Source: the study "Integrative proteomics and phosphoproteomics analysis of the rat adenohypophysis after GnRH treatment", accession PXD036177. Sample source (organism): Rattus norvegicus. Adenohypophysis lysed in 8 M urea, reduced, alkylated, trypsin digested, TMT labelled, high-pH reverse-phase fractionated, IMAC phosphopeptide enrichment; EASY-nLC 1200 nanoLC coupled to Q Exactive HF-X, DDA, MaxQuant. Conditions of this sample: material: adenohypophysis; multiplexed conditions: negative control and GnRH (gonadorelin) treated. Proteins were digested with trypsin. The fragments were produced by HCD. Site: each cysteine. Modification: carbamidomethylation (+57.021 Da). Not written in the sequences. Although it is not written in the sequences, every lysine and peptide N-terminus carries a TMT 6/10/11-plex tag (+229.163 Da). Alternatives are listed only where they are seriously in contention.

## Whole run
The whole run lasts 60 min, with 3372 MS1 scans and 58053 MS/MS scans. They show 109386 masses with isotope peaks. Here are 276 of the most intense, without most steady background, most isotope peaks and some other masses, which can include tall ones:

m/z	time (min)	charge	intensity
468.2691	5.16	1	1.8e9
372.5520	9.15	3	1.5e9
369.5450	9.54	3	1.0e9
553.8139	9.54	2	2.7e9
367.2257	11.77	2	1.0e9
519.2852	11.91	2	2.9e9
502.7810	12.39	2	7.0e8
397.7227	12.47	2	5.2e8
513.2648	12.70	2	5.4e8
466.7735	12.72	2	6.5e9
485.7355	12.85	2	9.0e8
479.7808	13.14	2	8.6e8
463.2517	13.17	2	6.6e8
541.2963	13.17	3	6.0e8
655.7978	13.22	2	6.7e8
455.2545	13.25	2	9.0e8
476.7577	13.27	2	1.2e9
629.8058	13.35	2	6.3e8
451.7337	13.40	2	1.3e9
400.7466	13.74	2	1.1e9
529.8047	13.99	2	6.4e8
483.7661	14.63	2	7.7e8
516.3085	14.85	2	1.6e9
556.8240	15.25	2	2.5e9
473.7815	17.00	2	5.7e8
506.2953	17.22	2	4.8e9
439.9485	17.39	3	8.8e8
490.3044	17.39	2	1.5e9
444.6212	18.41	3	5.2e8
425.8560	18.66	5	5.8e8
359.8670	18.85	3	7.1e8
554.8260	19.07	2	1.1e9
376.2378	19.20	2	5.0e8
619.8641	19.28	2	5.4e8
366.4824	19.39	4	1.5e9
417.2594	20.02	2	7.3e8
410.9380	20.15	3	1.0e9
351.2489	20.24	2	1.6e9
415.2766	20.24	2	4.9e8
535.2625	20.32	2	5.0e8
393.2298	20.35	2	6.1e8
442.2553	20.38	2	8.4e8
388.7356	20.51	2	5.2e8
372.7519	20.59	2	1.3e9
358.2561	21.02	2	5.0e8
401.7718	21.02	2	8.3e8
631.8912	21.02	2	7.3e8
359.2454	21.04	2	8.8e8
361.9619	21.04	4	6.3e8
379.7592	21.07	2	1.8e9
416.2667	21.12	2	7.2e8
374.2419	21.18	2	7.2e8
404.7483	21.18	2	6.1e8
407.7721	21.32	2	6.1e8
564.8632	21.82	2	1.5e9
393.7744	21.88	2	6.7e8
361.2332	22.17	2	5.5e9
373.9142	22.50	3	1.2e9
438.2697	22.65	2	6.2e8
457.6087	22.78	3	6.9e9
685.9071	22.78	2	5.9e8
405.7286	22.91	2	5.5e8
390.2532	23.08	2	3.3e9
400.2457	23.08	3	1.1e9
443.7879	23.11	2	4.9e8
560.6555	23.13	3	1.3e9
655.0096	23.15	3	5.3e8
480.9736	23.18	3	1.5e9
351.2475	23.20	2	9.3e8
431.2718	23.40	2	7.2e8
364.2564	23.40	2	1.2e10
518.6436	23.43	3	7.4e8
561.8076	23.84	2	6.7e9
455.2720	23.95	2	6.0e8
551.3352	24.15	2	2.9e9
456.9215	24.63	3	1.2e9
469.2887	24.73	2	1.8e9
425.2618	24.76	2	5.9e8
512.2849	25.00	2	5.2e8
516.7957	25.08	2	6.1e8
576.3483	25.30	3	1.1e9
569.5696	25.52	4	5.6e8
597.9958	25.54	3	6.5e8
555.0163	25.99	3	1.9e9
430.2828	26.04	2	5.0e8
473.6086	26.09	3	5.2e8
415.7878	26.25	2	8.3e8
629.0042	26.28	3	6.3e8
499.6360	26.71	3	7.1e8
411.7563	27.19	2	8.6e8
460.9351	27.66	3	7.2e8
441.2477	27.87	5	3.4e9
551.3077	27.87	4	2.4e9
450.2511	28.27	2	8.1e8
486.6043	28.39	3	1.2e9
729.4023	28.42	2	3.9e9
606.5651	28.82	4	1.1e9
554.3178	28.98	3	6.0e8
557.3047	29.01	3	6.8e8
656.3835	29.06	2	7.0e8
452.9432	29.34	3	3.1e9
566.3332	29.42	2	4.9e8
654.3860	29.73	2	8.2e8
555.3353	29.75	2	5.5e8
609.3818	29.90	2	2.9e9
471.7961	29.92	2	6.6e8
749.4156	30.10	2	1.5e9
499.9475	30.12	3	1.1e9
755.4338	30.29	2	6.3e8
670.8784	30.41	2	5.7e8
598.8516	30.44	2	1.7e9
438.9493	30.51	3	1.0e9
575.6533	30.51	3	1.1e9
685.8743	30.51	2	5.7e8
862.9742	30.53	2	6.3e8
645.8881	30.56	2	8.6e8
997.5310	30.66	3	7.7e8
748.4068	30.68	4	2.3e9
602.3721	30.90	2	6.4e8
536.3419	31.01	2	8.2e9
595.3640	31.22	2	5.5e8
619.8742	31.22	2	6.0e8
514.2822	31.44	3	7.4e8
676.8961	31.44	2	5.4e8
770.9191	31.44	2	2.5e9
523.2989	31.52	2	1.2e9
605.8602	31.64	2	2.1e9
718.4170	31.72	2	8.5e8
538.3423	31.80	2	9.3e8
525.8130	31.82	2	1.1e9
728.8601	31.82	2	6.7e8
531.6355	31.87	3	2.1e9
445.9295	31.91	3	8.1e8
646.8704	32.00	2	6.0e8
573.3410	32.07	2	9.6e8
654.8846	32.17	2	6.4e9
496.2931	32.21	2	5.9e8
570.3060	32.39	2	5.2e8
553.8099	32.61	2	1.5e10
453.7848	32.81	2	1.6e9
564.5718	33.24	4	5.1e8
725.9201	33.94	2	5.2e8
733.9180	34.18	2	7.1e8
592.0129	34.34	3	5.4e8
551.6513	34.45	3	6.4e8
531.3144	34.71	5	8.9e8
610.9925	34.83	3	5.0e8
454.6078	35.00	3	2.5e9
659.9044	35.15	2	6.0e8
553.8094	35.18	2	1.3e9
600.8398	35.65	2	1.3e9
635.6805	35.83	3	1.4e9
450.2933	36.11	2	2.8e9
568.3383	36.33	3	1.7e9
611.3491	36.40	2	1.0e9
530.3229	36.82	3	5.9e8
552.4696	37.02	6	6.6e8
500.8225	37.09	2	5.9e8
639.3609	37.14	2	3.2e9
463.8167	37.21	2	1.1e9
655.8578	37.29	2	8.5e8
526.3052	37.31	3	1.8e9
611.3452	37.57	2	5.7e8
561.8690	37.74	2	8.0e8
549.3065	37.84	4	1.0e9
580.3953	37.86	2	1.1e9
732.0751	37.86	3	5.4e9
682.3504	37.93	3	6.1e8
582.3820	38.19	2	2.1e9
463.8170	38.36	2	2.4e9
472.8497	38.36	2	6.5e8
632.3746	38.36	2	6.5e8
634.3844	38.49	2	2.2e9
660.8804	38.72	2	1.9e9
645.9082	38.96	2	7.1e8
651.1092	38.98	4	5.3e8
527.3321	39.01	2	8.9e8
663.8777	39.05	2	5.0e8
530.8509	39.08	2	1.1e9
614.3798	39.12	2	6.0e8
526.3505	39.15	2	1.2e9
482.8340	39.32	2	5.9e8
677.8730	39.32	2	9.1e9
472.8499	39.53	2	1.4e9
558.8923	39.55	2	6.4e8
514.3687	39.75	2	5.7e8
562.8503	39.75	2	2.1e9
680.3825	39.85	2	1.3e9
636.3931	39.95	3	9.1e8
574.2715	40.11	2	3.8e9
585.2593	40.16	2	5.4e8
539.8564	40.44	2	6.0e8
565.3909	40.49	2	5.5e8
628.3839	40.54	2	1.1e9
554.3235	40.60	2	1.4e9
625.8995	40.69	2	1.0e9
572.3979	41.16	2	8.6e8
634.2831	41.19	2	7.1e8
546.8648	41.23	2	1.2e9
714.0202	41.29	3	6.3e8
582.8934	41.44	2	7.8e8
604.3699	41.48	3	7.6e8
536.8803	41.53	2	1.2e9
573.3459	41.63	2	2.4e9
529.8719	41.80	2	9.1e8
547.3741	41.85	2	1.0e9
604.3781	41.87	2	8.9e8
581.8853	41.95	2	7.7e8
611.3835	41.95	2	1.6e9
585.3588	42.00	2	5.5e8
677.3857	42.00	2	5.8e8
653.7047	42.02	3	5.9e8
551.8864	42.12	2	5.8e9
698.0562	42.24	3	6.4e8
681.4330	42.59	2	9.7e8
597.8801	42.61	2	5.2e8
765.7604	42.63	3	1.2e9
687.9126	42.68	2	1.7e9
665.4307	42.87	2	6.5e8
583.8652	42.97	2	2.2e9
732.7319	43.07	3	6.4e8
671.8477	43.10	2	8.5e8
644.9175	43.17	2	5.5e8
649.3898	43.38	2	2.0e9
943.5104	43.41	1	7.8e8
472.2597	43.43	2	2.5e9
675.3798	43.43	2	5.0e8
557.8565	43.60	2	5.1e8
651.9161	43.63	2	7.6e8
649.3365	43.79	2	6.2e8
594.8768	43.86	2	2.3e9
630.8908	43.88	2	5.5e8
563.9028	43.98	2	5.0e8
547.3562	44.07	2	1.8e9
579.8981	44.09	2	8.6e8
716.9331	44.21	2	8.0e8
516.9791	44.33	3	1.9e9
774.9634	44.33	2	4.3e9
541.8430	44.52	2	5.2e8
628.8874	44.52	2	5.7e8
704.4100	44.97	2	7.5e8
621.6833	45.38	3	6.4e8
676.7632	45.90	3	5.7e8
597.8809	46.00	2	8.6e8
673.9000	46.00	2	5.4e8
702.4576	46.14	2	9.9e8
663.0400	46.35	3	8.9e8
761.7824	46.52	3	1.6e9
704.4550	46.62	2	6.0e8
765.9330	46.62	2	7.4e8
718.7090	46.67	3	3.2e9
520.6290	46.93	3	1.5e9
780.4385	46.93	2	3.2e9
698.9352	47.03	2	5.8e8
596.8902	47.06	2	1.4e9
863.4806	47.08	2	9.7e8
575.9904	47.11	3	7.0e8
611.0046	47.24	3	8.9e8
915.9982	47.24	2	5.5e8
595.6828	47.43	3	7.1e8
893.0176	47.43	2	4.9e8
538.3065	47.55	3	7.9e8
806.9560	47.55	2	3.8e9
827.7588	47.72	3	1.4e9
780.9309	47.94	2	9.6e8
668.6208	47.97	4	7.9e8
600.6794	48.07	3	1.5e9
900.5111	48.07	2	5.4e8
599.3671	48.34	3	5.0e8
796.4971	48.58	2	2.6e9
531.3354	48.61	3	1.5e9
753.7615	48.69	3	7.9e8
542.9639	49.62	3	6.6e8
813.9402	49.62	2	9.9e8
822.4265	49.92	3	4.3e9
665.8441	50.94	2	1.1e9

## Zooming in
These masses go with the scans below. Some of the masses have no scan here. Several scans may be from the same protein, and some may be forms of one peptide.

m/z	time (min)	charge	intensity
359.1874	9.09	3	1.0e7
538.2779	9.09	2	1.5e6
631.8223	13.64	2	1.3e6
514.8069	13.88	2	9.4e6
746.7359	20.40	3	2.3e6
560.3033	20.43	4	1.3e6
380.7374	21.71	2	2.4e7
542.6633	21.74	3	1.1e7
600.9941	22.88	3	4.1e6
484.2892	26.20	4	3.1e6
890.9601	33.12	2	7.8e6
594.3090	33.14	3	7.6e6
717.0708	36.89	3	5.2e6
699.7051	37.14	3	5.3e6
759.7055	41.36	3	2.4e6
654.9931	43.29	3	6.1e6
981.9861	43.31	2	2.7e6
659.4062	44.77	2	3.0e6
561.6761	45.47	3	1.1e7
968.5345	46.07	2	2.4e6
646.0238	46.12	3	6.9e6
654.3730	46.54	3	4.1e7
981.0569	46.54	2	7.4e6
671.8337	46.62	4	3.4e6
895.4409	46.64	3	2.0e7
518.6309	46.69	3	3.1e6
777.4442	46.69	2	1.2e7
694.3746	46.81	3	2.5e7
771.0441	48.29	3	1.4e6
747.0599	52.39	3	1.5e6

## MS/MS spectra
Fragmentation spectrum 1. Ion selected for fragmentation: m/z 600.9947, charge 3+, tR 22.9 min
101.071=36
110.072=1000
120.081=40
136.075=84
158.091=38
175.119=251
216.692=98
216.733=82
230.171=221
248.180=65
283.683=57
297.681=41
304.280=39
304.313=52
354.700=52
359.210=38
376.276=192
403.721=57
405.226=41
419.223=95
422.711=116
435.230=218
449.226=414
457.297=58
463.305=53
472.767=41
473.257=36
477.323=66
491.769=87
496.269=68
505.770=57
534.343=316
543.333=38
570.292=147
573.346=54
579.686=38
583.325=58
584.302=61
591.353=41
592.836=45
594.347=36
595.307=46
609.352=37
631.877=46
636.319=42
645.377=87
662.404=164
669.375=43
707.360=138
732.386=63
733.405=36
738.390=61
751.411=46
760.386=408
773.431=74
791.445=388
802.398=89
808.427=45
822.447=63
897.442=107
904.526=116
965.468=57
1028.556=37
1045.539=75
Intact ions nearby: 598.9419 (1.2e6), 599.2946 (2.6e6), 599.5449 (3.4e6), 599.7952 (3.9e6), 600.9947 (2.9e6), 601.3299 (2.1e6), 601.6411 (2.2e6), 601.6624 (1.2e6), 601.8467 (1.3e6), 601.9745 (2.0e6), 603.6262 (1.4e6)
Plausible peptides:
  EALGCHIEQGTK - 99%
Ion assignments: immonium Q (101.071) | immonium H (110.072) | intact tag (230.171) | b1 (359.210) | y1 (376.276) | b6++ (449.226) | y2 (477.323) | b7++ (505.770) | y3 (534.343) | b3 (543.333) | b8++ (570.292) | y4-NH3 (645.377) | y4 (662.404) | a5 (732.386) | b5 (760.386) | y5-H2O (773.431) | y5 (791.445) | b6 (897.442) | y6 (904.526)

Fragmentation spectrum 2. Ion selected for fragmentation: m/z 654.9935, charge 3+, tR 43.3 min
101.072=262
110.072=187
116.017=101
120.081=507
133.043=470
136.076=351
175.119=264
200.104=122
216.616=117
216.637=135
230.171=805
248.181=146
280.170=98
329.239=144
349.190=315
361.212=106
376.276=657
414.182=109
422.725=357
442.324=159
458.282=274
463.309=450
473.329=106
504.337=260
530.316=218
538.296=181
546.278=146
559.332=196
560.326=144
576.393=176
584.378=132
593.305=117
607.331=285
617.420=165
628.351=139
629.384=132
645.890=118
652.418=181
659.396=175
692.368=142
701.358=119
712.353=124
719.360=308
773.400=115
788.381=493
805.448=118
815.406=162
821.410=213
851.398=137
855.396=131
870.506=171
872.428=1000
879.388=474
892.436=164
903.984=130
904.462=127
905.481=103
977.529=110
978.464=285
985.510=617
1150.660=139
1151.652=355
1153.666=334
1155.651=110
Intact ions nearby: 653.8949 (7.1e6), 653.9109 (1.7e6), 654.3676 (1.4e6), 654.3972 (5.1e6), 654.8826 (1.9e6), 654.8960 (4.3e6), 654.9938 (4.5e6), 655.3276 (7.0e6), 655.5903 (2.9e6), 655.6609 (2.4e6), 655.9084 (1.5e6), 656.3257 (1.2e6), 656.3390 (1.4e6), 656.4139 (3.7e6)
Plausible peptides:
  VETCCVIGNYYSLR - 99%
Ion assignments: immonium C(cam) (133.043) | immonium Y (136.076) | y1 (175.119) | intact tag (230.171) | b1 (329.239) | b2 (458.282) | y4 (538.296) | b3 (559.332) | y5 (701.358) | b4 (719.360) | y6 (815.406) | a5 (851.398) | y7-NH3 (855.396) | y7 (872.428) | b5 (879.388) | b6 (978.464) | y8 (985.510)

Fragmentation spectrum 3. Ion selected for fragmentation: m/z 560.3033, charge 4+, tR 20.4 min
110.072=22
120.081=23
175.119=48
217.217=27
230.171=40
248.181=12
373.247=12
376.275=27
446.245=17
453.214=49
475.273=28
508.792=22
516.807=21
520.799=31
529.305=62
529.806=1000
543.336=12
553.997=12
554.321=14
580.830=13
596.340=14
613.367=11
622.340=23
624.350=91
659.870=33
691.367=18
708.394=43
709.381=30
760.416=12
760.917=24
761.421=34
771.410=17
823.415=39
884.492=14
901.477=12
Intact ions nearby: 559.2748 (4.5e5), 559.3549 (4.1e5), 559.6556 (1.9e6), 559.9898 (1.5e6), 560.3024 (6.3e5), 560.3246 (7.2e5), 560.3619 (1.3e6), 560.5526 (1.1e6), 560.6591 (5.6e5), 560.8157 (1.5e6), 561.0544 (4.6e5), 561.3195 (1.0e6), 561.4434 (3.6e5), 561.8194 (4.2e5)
Plausible peptides:
  STGFSNPASQSTSQRPK - 99%
Ion assignments: immonium F (120.081) | intact tag (230.171) | y1 (376.275) | b3 (475.273) | y7++ (516.807) | y8++ (580.830) | b4 (622.340) | y9++ (624.350) | y10++ (659.870) | b5-H2O (691.367) | y11++ (708.394) | b5 (709.381) | b6 (823.415)

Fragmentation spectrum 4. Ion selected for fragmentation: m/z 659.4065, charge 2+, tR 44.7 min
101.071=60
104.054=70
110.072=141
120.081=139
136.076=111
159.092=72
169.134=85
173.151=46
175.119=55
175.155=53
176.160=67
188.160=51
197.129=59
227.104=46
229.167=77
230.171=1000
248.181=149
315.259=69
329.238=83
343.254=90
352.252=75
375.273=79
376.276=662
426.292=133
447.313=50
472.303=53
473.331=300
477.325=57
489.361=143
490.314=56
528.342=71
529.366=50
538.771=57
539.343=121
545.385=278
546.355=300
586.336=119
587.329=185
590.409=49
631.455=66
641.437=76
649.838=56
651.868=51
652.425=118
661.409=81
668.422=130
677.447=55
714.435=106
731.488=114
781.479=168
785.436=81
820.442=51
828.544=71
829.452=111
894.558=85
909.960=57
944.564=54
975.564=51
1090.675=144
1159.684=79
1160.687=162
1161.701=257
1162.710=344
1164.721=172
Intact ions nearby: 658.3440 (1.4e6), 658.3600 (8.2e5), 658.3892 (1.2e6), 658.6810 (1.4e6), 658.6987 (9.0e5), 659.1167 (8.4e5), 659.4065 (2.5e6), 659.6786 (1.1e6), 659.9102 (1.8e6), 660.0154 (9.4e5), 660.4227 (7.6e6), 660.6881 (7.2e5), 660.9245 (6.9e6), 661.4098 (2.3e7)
Plausible peptides:
  LEDLELK - 80%
  IEDLELK - 10%
Ion assignments, taking the likeliest candidate: intact tag (230.171) | a1 (315.259) | b1 (343.254) | y1 (376.276) | b2 (472.303) | y2 (489.361) | b3 (587.329) | y4 (731.488) | b5 (829.452) | y6 (975.564)

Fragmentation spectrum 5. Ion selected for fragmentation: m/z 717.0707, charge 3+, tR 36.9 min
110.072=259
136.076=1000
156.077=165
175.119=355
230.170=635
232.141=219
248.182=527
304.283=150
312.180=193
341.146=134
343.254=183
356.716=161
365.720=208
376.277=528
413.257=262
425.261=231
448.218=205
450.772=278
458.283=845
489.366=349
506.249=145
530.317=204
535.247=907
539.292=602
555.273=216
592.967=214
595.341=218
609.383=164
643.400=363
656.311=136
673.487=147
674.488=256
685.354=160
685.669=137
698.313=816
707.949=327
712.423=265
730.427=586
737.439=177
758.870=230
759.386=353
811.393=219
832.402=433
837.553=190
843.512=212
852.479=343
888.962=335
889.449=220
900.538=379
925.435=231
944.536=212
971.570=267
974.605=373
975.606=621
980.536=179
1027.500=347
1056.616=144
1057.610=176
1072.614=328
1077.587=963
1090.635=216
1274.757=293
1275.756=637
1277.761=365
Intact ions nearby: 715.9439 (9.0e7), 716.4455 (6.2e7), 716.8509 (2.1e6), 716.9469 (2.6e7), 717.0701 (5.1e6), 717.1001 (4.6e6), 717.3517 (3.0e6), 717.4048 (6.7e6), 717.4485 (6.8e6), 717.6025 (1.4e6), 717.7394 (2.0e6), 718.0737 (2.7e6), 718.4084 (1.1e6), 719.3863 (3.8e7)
Plausible peptides:
  TQALSLGATPQDQAILHR - 99%
Ion assignments: immonium H (110.072) | y1 (175.119) | intact tag (230.170) | y2 (312.180) | internal PQD (341.146) | y3 (425.261) | b3 (530.317) | y9++ (539.292) | y5 (609.383) | b4 (643.400) | b5-H2O (712.423) | b5 (730.427) | y6 (737.439) | b6 (843.512) | y7 (852.479) | b7 (900.538) | b8 (971.570) | y8 (980.536) | b9 (1072.614) | y9 (1077.587)

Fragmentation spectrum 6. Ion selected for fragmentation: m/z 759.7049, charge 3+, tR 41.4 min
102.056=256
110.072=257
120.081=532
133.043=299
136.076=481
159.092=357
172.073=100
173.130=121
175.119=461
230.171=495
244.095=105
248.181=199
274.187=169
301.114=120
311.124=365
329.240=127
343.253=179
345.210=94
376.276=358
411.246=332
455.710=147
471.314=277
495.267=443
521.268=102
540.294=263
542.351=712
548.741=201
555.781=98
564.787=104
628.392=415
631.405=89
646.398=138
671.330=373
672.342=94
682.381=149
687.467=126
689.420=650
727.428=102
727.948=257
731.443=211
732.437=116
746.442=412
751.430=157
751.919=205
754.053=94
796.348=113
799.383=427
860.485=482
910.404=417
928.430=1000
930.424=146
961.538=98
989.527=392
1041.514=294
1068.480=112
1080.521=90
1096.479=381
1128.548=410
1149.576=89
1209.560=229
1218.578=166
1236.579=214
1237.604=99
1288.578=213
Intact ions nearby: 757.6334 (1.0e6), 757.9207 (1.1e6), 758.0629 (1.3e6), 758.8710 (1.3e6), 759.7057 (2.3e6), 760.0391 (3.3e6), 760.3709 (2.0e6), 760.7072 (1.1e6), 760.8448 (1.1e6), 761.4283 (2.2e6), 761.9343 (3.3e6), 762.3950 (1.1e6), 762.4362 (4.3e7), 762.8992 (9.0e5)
Plausible peptides:
  LQAFGNECSIEQMEHVR - 99%
Ion assignments: immonium E (102.056) | immonium H (110.072) | immonium F (120.081) | immonium C(cam) (133.043) | internal GN (172.073) | y1 (175.119) | intact tag (230.171) | internal NE (244.095) | y2 (274.187) | internal GNE (301.114) | b1 (343.253) | y3 (411.246) | y7-H2O++ (455.710) | b2 (471.314) | y4 (540.294) | b3 (542.351) | y5 (671.330) | b4 (689.420) | b5 (746.442) | y6 (799.383) | b6 (860.485) | y7 (928.430) | b7 (989.527) | y8 (1041.514) | y9 (1128.548) | b9-H2O (1218.578) | b9 (1236.579) | y10 (1288.578)

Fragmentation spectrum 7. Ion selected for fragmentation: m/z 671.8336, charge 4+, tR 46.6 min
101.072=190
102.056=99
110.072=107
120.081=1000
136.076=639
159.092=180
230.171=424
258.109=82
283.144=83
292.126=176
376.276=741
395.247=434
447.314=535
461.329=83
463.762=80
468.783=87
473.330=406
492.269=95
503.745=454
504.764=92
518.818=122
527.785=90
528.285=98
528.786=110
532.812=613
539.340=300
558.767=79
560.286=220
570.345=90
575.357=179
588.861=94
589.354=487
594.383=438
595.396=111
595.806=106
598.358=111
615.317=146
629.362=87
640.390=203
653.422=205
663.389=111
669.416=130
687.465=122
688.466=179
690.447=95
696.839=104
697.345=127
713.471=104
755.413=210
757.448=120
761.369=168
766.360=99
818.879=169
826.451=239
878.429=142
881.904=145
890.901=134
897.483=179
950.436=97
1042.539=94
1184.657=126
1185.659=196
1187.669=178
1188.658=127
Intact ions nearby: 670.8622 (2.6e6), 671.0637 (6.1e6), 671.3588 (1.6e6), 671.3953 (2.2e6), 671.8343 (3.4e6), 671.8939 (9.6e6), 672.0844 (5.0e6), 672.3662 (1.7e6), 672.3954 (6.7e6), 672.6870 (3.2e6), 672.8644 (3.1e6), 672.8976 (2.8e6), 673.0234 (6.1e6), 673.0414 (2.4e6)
Plausible peptides:
  RQDWDGELYEN[+0.9840]GSFYFAK - 98%
Ion assignments: immonium Q (101.072) | immonium E (102.056) | immonium F (120.081) | immonium Y (136.076) | immonium W (159.092) | intact tag (230.171) | y1 (376.276) | y2 (447.314) | b7++ (558.767) | y3 (594.383) | b8++ (615.317) | b3 (629.362) | b9++ (696.839) | b9++ iso1 (697.345) | y4 (757.448) | b10++ (761.369) | b11++ (818.879) | b13-H2O++ (881.904) | b13++ (890.901)

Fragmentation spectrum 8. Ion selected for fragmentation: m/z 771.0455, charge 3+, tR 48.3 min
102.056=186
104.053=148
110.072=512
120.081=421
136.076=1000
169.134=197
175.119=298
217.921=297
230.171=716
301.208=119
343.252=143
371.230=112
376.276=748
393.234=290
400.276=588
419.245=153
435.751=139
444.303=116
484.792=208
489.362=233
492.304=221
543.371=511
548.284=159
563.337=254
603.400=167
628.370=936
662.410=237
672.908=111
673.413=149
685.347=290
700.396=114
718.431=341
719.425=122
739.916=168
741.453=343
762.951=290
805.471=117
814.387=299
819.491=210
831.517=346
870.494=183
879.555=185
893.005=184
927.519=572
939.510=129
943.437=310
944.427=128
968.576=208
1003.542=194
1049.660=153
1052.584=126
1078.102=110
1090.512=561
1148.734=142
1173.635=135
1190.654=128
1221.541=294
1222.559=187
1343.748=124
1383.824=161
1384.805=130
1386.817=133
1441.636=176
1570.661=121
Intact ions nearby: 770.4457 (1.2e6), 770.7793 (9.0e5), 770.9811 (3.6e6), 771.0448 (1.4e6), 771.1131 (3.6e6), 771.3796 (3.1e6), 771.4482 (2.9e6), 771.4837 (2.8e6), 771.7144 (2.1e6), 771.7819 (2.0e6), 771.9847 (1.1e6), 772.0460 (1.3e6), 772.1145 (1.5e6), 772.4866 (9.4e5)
Plausible peptides:
  AVPMIEGYMFEEHEMIR - 99%
Ion assignments: immonium E (102.056) | immonium M (104.053) | immonium H (110.072) | immonium F (120.081) | immonium Y (136.076) | y1 (175.119) | intact tag (230.171) | b1 (301.208) | b2 (400.276) | y3 (419.245) | y4 (548.284) | b4 (628.370) | y5 (685.347) | b5 (741.453) | y6 (814.387) | b6 (870.494) | b7 (927.519) | y7 (943.437) | y8 (1090.512) | y9 (1221.541) | y11 (1441.636) | y12 (1570.661)
Probably co-isolated: YVAVYNLIK, charge 2, m/z 770.98; its peaks: y1 (376.276) | y2 (489.362) | b2 (492.304) | b3 (563.337) | b4 (662.410) | y5 (879.555) | b6 (939.510) | y7 (1049.660)

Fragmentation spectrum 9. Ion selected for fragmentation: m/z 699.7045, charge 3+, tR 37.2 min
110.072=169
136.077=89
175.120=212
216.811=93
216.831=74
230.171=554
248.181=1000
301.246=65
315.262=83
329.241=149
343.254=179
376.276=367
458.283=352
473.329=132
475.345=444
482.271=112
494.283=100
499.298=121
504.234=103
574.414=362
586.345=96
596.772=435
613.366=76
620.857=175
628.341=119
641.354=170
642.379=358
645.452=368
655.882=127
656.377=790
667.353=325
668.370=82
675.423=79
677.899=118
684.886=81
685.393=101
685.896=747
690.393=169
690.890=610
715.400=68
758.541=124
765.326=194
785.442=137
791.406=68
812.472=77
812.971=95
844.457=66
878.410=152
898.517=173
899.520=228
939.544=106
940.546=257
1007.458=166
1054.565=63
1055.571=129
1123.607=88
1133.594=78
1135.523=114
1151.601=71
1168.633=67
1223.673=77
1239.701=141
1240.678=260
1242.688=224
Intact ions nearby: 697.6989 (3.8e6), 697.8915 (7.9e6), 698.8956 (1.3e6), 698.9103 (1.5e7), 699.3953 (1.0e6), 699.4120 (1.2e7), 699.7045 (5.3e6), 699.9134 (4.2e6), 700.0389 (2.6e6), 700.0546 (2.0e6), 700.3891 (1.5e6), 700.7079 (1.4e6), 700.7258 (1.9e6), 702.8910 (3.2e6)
Plausible peptides:
  EM[+15.9949]SGDLEQGM[+15.9949]LAVVK - 99%
Ion assignments: intact tag (230.171) | y1 (376.276) | y2 (475.345) | y3 (574.414) | y4 (645.452) | y11-H2O++ (715.400) | y5 (758.541) | b5 (765.326) | b6 (878.410) | b7 (1007.458) | b8 (1135.523)

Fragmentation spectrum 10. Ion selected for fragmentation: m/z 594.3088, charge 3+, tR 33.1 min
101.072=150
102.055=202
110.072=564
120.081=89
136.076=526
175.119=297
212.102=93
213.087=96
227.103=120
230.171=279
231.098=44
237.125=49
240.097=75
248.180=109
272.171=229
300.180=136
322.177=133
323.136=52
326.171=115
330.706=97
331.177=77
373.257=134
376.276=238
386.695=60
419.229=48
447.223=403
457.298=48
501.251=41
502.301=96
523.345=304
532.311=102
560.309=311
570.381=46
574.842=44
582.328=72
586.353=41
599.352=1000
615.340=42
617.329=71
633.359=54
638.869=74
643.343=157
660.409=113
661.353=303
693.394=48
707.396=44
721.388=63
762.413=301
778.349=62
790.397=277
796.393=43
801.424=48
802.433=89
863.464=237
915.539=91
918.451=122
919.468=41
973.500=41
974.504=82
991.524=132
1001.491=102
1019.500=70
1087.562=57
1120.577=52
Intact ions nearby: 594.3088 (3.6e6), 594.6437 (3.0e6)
Plausible peptides:
  GCLTEQTYPEVVR - 99%
Ion assignments: immonium Q (101.072) | immonium E (102.055) | immonium Y (136.076) | y1 (175.119) | internal TE-H2O (213.087) | internal PE (227.103) | intact tag (230.171) | internal TE (231.098) | y5++ (300.180) | internal PEV (326.171) | y3 (373.257) | a2 (419.229) | b2 (447.223) | y4 (502.301) | a3 (532.311) | b3 (560.309) | y5-NH3 (582.328) | y5 (599.352) | a4 (633.359) | b4-H2O (643.343) | b4 (661.353) | y6 (762.413) | b5 (790.397) | y7 (863.464) | b6 (918.451) | y8-H2O (973.500) | y8-NH3 (974.504) | y8 (991.524) | b7-H2O (1001.491) | b7 (1019.500) | y9 (1120.577)

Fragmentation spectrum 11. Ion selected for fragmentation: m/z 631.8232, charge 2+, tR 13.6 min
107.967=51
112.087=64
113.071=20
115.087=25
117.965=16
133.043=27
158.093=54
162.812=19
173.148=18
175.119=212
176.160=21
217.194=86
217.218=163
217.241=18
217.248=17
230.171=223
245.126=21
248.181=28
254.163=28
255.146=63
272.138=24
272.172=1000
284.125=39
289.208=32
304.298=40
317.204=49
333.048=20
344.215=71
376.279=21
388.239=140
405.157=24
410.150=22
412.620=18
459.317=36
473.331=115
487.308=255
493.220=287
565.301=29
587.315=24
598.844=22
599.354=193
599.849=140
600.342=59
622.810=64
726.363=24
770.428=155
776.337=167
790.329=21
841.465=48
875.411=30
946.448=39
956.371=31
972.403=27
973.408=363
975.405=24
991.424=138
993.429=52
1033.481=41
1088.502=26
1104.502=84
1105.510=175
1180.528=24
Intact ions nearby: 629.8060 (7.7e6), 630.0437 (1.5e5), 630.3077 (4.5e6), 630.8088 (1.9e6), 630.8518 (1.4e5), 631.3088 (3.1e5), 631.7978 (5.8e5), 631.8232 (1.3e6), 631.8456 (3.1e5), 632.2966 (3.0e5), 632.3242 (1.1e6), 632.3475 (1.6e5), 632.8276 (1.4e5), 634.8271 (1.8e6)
Plausible peptides:
  SAVPADACSR - 99%
Ion assignments: immonium R-NH3 (112.087) | immonium C(cam) (133.043) | y1-NH3 (158.093) | y1 (175.119) | intact tag (230.171) | y2-NH3 (245.126) | internal PAD (284.125) | a1 (289.208) | b1 (317.204) | b2 (388.239) | y3-NH3 (405.157) | a3 (459.317) | b3 (487.308) | y4 (493.220) | b6 (770.428) | y7 (776.337) | b7 (841.465) | y8 (875.411) | y9 (946.448)

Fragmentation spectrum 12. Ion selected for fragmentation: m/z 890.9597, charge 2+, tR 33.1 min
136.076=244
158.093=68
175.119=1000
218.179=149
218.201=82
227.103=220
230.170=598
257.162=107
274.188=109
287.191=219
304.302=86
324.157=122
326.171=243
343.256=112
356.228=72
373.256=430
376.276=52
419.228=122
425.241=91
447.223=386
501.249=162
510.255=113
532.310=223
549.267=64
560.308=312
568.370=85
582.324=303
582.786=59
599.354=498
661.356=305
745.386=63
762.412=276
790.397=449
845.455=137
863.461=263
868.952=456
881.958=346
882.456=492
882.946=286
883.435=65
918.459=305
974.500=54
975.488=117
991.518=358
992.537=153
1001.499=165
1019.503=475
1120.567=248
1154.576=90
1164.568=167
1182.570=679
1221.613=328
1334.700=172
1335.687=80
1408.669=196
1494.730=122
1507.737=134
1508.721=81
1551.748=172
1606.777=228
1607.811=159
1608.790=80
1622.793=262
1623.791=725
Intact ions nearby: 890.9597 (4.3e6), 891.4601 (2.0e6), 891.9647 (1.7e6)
The same neutral mass as scan 10, at another charge and at about the same time. Recurring here: that scan's b7, y1, y3, y5, y6, y7, y8 and y9.
Plausible peptides:
  GCLTEQTYPEVVR - 99%
Ion assignments: immonium Y (136.076) | y1-NH3 (158.093) | y1 (175.119) | internal PE (227.103) | intact tag (230.170) | y2-NH3 (257.162) | y2 (274.188) | b1 (287.191) | internal PEV (326.171) | y3-NH3 (356.228) | y3 (373.256) | a2 (419.228) | internal PEVV (425.241) | b2 (447.223) | a3 (532.310) | b3 (560.308) | y5-NH3 (582.324) | y5 (599.354) | b4 (661.356) | y6-NH3 (745.386) | y6 (762.412) | b5 (790.397) | y7-H2O (845.455) | y7 (863.461) | prec-H2O++ (881.958) | prec-NH3++ (882.456) | b6 (918.459) | y8-NH3 (974.500) | y8 (991.518) | b7-H2O (1001.499) | b7 (1019.503) | y9 (1120.567) | a8 (1154.576) | b8-H2O (1164.568) | b8 (1182.570) | y10 (1221.613) | y11 (1334.700) | b10 (1408.669) | y12 (1494.730) | b11 (1507.737)

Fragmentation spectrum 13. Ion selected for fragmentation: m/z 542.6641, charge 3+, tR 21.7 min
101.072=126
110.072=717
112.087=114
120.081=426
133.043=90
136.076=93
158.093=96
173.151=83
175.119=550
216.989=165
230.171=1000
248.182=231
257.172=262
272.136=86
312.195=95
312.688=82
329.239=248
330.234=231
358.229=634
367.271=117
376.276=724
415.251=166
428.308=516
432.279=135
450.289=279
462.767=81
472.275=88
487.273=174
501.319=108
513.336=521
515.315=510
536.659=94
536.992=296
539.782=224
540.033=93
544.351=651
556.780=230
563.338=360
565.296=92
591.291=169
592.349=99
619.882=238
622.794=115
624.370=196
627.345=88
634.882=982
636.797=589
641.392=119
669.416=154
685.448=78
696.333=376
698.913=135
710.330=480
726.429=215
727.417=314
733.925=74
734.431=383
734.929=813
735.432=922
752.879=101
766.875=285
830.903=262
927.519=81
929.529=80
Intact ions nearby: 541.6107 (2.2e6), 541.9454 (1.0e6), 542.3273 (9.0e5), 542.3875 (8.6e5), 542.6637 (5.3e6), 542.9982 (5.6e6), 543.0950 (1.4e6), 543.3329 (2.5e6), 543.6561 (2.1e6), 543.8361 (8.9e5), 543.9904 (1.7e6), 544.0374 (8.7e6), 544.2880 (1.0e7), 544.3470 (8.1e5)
Plausible peptides:
  QPSKPEIVNR - 99%
Ion assignments: immonium Q (101.072) | immonium R-NH3 (112.087) | y1-NH3 (158.093) | y1 (175.119) | intact tag (230.171) | y2-NH3 (272.136) | a1 (330.234) | b1 (358.229) | b4++ (450.289) | y4 (501.319) | prec-H2O+++ (536.659) | prec-NH3+++ (536.992) | b6++ (563.338) | b7++ (619.882) | y9++ (634.882) | b8++ (669.416) | b9++ (726.429) | y6 (727.417)

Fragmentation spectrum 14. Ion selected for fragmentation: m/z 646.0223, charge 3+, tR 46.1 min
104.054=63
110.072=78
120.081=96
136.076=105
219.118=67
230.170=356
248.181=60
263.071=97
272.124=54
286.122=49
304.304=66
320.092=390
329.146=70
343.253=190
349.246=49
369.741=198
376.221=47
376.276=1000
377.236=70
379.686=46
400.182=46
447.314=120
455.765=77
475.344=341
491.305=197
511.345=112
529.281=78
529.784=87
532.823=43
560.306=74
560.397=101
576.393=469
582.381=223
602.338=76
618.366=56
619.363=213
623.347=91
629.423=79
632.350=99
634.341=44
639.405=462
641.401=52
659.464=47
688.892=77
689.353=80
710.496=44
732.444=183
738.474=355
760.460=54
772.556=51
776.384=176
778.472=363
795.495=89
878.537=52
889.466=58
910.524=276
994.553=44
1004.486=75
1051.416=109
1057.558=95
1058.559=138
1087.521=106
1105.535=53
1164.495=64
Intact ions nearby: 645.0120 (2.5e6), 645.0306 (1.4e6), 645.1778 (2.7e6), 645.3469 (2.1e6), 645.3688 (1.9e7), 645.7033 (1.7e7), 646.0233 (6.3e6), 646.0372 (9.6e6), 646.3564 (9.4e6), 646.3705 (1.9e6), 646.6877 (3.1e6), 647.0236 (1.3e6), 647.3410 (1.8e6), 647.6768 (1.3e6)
Plausible peptides:
  MAQESLDTVLQDK - 99%
Ion assignments: immonium M (104.054) | intact tag (230.170) | internal AQE (329.146) | y1 (376.276) | y2 (491.305) | b3 (560.306) | y3-NH3 (602.338) | y3 (619.363) | b4 (689.353) | y4 (732.444) | b5 (776.384) | b6 (889.466) | b7 (1004.486) | b8-H2O (1087.521) | b8 (1105.535)

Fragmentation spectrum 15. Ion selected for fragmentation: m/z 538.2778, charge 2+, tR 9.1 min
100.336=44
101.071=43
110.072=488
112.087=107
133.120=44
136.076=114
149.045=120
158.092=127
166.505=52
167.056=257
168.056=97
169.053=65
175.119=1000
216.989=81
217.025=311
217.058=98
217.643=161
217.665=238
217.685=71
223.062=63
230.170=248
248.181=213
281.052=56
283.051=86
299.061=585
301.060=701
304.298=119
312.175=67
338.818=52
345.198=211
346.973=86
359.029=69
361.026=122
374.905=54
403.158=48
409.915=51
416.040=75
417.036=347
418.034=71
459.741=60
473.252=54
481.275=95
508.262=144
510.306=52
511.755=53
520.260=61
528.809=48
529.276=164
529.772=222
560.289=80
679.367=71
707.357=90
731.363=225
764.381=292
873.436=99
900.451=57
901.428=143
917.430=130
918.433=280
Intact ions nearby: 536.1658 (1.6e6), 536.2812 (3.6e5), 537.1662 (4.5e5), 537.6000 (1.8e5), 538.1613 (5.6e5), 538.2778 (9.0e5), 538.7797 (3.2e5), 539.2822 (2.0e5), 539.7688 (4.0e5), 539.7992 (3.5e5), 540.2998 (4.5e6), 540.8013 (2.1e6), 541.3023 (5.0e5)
Plausible peptides:
  DQSFGHR - 98%
Ion assignments: immonium Q (101.071) | immonium H (110.072) | immonium R-NH3 (112.087) | y1-NH3 (158.092) | y1 (175.119) | intact tag (230.170) | y2 (312.175) | b1 (345.198) | b2 (473.252) | prec-H2O++ (529.276) | prec-NH3++ (529.772) | b3 (560.289) | b4 (707.357) | y6 (731.363) | b5 (764.381) | b6 (901.428)

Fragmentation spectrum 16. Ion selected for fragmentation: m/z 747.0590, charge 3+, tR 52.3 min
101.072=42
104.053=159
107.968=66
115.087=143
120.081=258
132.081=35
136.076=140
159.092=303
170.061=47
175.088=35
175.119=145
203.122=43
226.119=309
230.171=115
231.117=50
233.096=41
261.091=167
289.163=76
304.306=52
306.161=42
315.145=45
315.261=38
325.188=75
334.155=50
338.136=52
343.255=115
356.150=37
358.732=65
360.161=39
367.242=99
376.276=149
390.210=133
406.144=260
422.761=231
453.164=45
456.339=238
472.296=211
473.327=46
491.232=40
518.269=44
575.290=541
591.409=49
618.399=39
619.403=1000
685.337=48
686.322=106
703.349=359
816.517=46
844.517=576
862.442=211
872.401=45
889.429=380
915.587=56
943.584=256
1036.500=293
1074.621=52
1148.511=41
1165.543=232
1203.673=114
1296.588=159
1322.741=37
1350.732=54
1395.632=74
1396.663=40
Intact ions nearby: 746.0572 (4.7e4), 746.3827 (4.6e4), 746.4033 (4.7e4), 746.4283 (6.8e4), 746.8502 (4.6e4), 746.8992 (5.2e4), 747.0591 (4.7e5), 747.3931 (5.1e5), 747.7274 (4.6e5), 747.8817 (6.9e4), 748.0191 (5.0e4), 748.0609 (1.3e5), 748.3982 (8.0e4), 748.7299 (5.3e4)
Plausible peptides:
  ILYPQVMEFWQGQTNR - 99%
Ion assignments: immonium Q (101.072) | immonium M (104.053) | immonium F (120.081) | immonium Y (136.076) | immonium W (159.092) | y1 (175.119) | internal VM-CO (203.122) | internal PQ (226.119) | intact tag (230.171) | internal VM (231.117) | internal ME-CO (233.096) | internal ME (261.091) | y2 (289.163) | internal FW-CO (306.161) | internal WQ (315.145) | a1 (315.261) | internal PQV (325.188) | internal FW (334.155) | b1 (343.255) | internal VME (360.161) | y3 (390.210) | b2 (456.339) | y4 (518.269) | y5 (575.290) | a3 (591.409) | b3 (619.403) | y6-H2O (685.337) | y6-NH3 (686.322) | y6 (703.349) | a5 (816.517) | b5 (844.517) | y7-NH3 (872.401) | y7 (889.429) | a6 (915.587) | b6 (943.584) | y8 (1036.500) | b7 (1074.621) | y9-NH3 (1148.511) | y9 (1165.543) | b8 (1203.673) | y10 (1296.588) | a9 (1322.741) | b9 (1350.732)

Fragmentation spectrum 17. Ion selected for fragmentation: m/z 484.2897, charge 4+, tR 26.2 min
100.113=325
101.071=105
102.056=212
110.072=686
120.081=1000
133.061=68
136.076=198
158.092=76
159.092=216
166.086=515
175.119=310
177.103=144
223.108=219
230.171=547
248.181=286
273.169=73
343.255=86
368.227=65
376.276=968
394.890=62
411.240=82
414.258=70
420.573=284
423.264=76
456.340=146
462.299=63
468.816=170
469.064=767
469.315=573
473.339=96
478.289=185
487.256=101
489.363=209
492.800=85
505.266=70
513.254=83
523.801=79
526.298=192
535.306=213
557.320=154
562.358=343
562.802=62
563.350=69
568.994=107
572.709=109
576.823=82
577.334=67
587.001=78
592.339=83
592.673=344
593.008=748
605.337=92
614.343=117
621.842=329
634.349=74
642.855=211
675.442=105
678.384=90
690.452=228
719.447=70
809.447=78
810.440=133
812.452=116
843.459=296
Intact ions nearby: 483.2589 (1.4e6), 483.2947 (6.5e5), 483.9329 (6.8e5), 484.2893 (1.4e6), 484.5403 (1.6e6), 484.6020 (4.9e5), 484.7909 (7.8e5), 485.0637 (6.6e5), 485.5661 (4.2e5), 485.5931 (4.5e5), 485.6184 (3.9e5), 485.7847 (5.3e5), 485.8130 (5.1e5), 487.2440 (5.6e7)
Plausible peptides:
  EKEREELWK - 55%
  anything else - 45%
Ion assignments: immonium E (102.056) | immonium W (159.092) | intact tag (230.171) | y2-NH3++ (273.169) | y1 (376.276) | b3-H2O++ (414.258) | b6+++ (420.573) | b3++ (423.264) | b4-NH3++ (492.800) | b5-NH3++ (557.320) | y2 (562.358) | b6-NH3++ (621.842) | y3 (675.442) | b7-NH3++ (678.384)

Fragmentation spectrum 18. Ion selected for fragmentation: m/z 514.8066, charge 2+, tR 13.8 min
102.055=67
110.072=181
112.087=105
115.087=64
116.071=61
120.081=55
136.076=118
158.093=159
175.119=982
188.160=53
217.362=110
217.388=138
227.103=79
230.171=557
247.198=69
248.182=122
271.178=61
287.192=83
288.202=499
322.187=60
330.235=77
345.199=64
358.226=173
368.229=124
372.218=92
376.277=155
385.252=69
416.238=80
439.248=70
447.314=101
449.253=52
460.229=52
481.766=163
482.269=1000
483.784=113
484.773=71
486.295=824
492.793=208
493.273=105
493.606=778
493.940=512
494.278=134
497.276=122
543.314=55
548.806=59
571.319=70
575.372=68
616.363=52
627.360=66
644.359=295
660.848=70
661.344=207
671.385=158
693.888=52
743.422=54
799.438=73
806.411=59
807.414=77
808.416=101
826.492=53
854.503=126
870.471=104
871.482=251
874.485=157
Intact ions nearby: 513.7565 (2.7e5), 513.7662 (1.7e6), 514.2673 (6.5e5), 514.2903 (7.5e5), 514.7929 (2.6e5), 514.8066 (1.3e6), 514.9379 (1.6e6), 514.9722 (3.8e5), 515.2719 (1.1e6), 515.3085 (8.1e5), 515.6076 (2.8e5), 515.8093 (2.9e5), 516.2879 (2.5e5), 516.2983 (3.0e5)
Plausible peptides:
  QGAGTPLR - 80%
  anything else - 20%
Ion assignments: immonium R-NH3 (112.087) | y1-NH3 (158.093) | y1 (175.119) | intact tag (230.171) | y2-NH3 (271.178) | y2 (288.202) | a1 (330.235) | b1 (358.226) | y3-NH3 (368.229) | y3 (385.252) | b3 (486.295) | b4 (543.314) | a5 (616.363) | b5 (644.359) | y7 (671.385) | b7 (854.503)

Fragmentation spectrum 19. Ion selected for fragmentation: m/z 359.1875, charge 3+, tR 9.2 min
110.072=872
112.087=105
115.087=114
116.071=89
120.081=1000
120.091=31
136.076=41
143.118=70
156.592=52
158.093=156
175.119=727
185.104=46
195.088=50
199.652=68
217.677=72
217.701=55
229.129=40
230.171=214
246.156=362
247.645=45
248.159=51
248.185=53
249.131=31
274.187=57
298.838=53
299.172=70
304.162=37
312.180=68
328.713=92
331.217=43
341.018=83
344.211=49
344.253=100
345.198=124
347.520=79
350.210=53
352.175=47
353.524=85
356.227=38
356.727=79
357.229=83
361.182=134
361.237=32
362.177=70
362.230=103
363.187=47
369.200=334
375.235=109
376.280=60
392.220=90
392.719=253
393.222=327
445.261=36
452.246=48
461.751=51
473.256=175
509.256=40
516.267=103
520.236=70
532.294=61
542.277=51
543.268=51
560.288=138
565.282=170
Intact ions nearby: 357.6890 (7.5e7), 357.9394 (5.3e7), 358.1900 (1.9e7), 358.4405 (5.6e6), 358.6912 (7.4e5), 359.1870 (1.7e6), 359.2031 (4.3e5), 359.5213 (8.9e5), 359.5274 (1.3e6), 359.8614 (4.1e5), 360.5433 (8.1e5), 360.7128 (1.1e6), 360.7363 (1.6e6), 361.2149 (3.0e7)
Same neutral mass as scan 15, in a different charge state and at about the same time. Shared peaks include scan 15's b1, b2, b3, y1 and y2.
Plausible peptides:
  DQSFGHR - 99%
Ion assignments: immonium H (110.072) | immonium R-NH3 (112.087) | immonium F (120.081) | y2++ (156.592) | y1-NH3 (158.093) | y1 (175.119) | y3++ (185.104) | internal GH (195.088) | intact tag (230.171) | y2 (312.180) | b1 (345.198) | y3-NH3 (352.175) | y3 (369.200) | a2 (445.261) | b2 (473.256) | y4 (516.267) | a3 (532.294) | b3-H2O (542.277) | b3 (560.288)

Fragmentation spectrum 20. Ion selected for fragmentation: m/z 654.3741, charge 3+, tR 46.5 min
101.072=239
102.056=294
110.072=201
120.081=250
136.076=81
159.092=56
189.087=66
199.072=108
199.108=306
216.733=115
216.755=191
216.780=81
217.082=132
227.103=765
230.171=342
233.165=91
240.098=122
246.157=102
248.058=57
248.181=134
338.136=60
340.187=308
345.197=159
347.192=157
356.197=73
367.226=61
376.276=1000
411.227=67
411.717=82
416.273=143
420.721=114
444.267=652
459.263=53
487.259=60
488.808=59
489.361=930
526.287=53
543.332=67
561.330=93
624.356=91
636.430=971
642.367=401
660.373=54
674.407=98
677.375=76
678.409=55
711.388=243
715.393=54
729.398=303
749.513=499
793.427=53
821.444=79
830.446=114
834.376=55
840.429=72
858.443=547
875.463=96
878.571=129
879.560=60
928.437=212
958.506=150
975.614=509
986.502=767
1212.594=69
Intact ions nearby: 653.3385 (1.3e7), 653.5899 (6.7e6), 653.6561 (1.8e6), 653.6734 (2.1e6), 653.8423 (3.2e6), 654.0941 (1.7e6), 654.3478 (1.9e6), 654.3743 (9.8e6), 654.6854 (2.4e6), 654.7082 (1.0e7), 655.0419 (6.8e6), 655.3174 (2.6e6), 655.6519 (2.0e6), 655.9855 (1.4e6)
Plausible peptides:
  DVPTSEQPELFLK - 99%
Ion assignments: immonium Q (101.072) | immonium E (102.056) | immonium F (120.081) | internal TS (189.087) | internal SE-H2O (199.072) | internal PT (199.108) | internal SE (217.082) | internal PE (227.103) | intact tag (230.171) | internal PEL (340.187) | b1 (345.197) | y1 (376.276) | a2 (416.273) | b2 (444.267) | internal PELF (487.259) | y2 (489.361) | y7-H2O++ (543.332) | b4-H2O (624.356) | y3 (636.430) | b4 (642.367) | y9++ (660.373) | b5-H2O (711.388) | b5 (729.398) | y4 (749.513) | a6 (830.446) | b6-H2O (840.429) | b6 (858.443) | a7 (958.506) | y6 (975.614) | b7 (986.502) | b9 (1212.594)

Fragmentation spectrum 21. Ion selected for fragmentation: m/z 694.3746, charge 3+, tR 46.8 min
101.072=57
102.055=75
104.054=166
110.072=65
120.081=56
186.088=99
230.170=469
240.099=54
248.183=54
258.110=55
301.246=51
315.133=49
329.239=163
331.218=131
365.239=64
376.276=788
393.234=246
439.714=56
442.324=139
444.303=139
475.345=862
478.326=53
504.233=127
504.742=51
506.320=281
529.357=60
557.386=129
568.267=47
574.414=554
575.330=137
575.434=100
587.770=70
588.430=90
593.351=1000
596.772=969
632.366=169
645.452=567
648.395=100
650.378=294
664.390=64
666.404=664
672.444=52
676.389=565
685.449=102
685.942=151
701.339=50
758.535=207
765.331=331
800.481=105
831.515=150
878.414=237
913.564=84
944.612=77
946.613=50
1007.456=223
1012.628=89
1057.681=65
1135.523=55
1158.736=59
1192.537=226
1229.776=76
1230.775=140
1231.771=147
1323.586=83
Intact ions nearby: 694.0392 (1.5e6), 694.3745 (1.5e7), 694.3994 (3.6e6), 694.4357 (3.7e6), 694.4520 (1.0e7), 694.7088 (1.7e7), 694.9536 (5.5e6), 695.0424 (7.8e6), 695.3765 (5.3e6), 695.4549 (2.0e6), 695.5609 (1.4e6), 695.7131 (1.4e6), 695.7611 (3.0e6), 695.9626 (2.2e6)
Against scan 9, this peptide measures about 15.99 Da lighter. The peaks in common include that scan's b6, b7, b8, y1, y2, y3, y4 and y5.
Plausible peptides:
  EM[+15.9949]SGDLEQGMLAVVK - 99%
Ion assignments: immonium Q (101.072) | immonium E (102.055) | immonium M (104.054) | internal QG (186.088) | intact tag (230.170) | internal EQ-H2O (240.099) | internal EQ (258.110) | internal EQG (315.133) | a1 (331.218) | y1 (376.276) | y2 (475.345) | y3-NH3 (557.386) | y3 (574.414) | y9-H2O++ (593.351) | y4 (645.452) | y10-NH3++ (650.378) | y5 (758.535) | b5 (765.331) | b6 (878.414) | b7 (1007.456) | b8 (1135.523) | b9 (1192.537) | b10 (1323.586)

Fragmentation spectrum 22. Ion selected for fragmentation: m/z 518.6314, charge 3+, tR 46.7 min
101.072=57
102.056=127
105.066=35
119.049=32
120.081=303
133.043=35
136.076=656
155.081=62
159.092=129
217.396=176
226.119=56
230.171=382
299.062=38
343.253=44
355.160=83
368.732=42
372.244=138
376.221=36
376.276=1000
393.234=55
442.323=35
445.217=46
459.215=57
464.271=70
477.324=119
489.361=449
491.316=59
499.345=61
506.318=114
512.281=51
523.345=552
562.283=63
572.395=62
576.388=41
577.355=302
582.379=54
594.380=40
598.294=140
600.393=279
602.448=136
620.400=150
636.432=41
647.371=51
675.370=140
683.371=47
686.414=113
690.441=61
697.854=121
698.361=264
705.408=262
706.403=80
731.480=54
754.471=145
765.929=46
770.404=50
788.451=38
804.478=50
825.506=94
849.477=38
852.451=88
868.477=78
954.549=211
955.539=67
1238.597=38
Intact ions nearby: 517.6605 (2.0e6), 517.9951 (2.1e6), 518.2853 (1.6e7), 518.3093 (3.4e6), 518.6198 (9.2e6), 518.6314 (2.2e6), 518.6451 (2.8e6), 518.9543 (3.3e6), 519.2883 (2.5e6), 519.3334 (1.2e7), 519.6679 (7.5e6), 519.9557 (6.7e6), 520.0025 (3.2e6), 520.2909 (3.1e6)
Plausible peptides:
  YLAQYYFK - 99%
Ion assignments: immonium Q (101.072) | immonium F (120.081) | immonium Y (136.076) | intact tag (230.171) | y1 (376.276) | b1 (393.234) | b2 (506.318) | y2 (523.345) | b3 (577.355) | y3 (686.414) | b4 (705.408) | y4 (849.477) | b5 (868.477)
Probably co-isolated: LVGTPGAELLK, charge 3, m/z 519.33; its peaks: b2 (442.323) | y2 (489.361) | b3 (499.345) | b4 (600.393) | y3 (602.448) | b6 (754.471) | b7 (825.506) | b8 (954.549)

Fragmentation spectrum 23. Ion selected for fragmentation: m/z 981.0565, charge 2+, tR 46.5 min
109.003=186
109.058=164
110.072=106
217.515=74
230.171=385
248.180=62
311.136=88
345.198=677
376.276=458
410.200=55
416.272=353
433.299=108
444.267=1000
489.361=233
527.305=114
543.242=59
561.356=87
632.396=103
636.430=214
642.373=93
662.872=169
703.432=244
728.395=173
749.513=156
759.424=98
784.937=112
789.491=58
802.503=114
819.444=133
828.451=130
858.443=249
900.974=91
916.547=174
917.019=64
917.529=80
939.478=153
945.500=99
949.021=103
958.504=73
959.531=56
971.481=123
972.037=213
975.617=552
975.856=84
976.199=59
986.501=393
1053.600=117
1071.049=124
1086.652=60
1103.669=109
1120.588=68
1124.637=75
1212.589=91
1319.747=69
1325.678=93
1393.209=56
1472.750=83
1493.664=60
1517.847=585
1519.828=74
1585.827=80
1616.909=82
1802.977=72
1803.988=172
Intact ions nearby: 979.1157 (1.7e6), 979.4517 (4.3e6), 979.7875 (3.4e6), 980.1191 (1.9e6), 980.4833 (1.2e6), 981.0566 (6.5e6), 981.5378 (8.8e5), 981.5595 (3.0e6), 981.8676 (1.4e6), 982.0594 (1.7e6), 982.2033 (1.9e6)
Same neutral mass as scan 20, in a different charge state and at about the same time. The peaks in common include that scan's b6, b7, b9, y1, y2, y3, y4 and y6.
Plausible peptides:
  DVPTSEQPELFLK - 99%
Ion assignments: intact tag (230.171) | b1 (345.198) | y1 (376.276) | a2 (416.272) | b2 (444.267) | y2 (489.361) | internal PTSEQ (543.242) | y3 (636.430) | b4 (642.373) | y4 (749.513) | y11++ (759.424) | b6 (858.443) | a7 (958.504) | y6 (975.617) | b7 (986.501) | y7-NH3 (1086.652) | y7 (1103.669) | b9 (1212.589) | y9 (1319.747) | b10 (1325.678) | b11 (1472.750) | y11 (1517.847) | b12 (1585.827) | y12 (1616.909)
Probably co-isolated: KSDIYVCMISYAHNVAAQGK, charge 3, m/z 981.54; its peaks: y2 (433.299) | y3 (561.356) | y4 (632.396) | y5 (703.432) | b3 (789.491) | y6 (802.503) | y7 (916.547) | y8 (1053.600) | y9 (1124.637)

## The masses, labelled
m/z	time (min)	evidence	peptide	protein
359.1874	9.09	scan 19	DQSFGHR	Sugp2
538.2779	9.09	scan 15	DQSFGHR	Sugp2
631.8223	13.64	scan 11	SAVPADACSR	Cmas
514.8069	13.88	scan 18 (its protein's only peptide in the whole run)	QGAGTPLR (uncertain)	Tprg1l, if the peptide is right (rests on one peptide)
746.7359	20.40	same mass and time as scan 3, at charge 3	STGFSNPASQSTSQRPK	Ccdc28a
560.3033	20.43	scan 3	STGFSNPASQSTSQRPK	Ccdc28a
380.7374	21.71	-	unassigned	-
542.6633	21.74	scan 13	QPSKPEIVNR	Alcam
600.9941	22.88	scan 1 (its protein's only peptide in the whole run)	EALGCHIEQGTK	Tut1 (rests on one peptide)
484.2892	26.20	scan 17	EKEREELWK (uncertain)	Ppp2r5e, if the peptide is right
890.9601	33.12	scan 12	GCLTEQTYPEVVR	Ppp2r5e
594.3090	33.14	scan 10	GCLTEQTYPEVVR	Ppp2r5e
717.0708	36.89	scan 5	TQALSLGATPQDQAILHR	Unc45a
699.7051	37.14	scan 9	EM[+15.9949]SGDLEQGM[+15.9949]LAVVK	Anxa11
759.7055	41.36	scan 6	LQAFGNECSIEQMEHVR	Ccdc28a
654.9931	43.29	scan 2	VETCCVIGNYYSLR	Cdc23
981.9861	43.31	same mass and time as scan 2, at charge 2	VETCCVIGNYYSLR	Cdc23
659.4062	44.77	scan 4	LEDLELK (I or L uncertain)	Ppp2r5e
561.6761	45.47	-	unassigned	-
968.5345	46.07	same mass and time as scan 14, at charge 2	MAQESLDTVLQDK	Sugp2
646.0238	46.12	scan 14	MAQESLDTVLQDK	Sugp2
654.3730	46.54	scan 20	DVPTSEQPELFLK	Ppp2r5e
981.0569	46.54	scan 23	DVPTSEQPELFLK	Ppp2r5e
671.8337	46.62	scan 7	RQDWDGELYEN[+0.9840]GSFYFAK	Cmas
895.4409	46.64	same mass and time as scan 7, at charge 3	RQDWDGELYEN[+0.9840]GSFYFAK	Cmas
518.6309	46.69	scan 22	YLAQYYFK	Cdc23
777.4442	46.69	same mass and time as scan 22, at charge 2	YLAQYYFK	Cdc23
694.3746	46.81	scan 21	EM[+15.9949]SGDLEQGMLAVVK	Anxa11
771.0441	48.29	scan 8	AVPMIEGYMFEEHEMIR	Unc45a
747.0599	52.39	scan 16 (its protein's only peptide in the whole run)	ILYPQVMEFWQGQTNR	Pnpo (rests on one peptide)

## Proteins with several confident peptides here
- Scans 2 and 22: 2 peptides of Cell division cycle 23 (Cdc23, A0A8I6AB31). These scans cover residues 331-344 and 515-522 of its 597 residues.
- Scans 3 and 6: 2 peptides of Coiled-coil domain containing 28A (Ccdc28a, A0A8I5ZQU5). These scans cover residues 34-50 and 104-120 of its 192 residues.
- Scans 4, 10, 12, 20 and 23: 3 peptides of Serine/threonine-protein phosphatase 2A 56 kDa regulatory subunit (Ppp2r5e, A0ABK0LBC2). These scans cover residues 53-65, 105-117 and 450-456 of its 496 residues. Scan 17 may belong here too.
- Scans 5 and 8: 2 peptides of Protein unc-45 homolog A (Unc45a, Q32PZ3). These scans cover residues 45-62 and 776-792 of its 944 residues.
- Scans 7 and 11: 2 peptides of N-acylneuraminate cytidylyltransferase (Cmas, P69060). These scans cover residues 202-219 and 385-394 of its 432 residues.
- Scans 14, 15 and 19: 2 peptides of Splicing factor, arginine/serine-rich 14 (Predicted) (Sugp2, A6KA71). These scans cover residues 6-18 and 117-123 of its 1068 residues.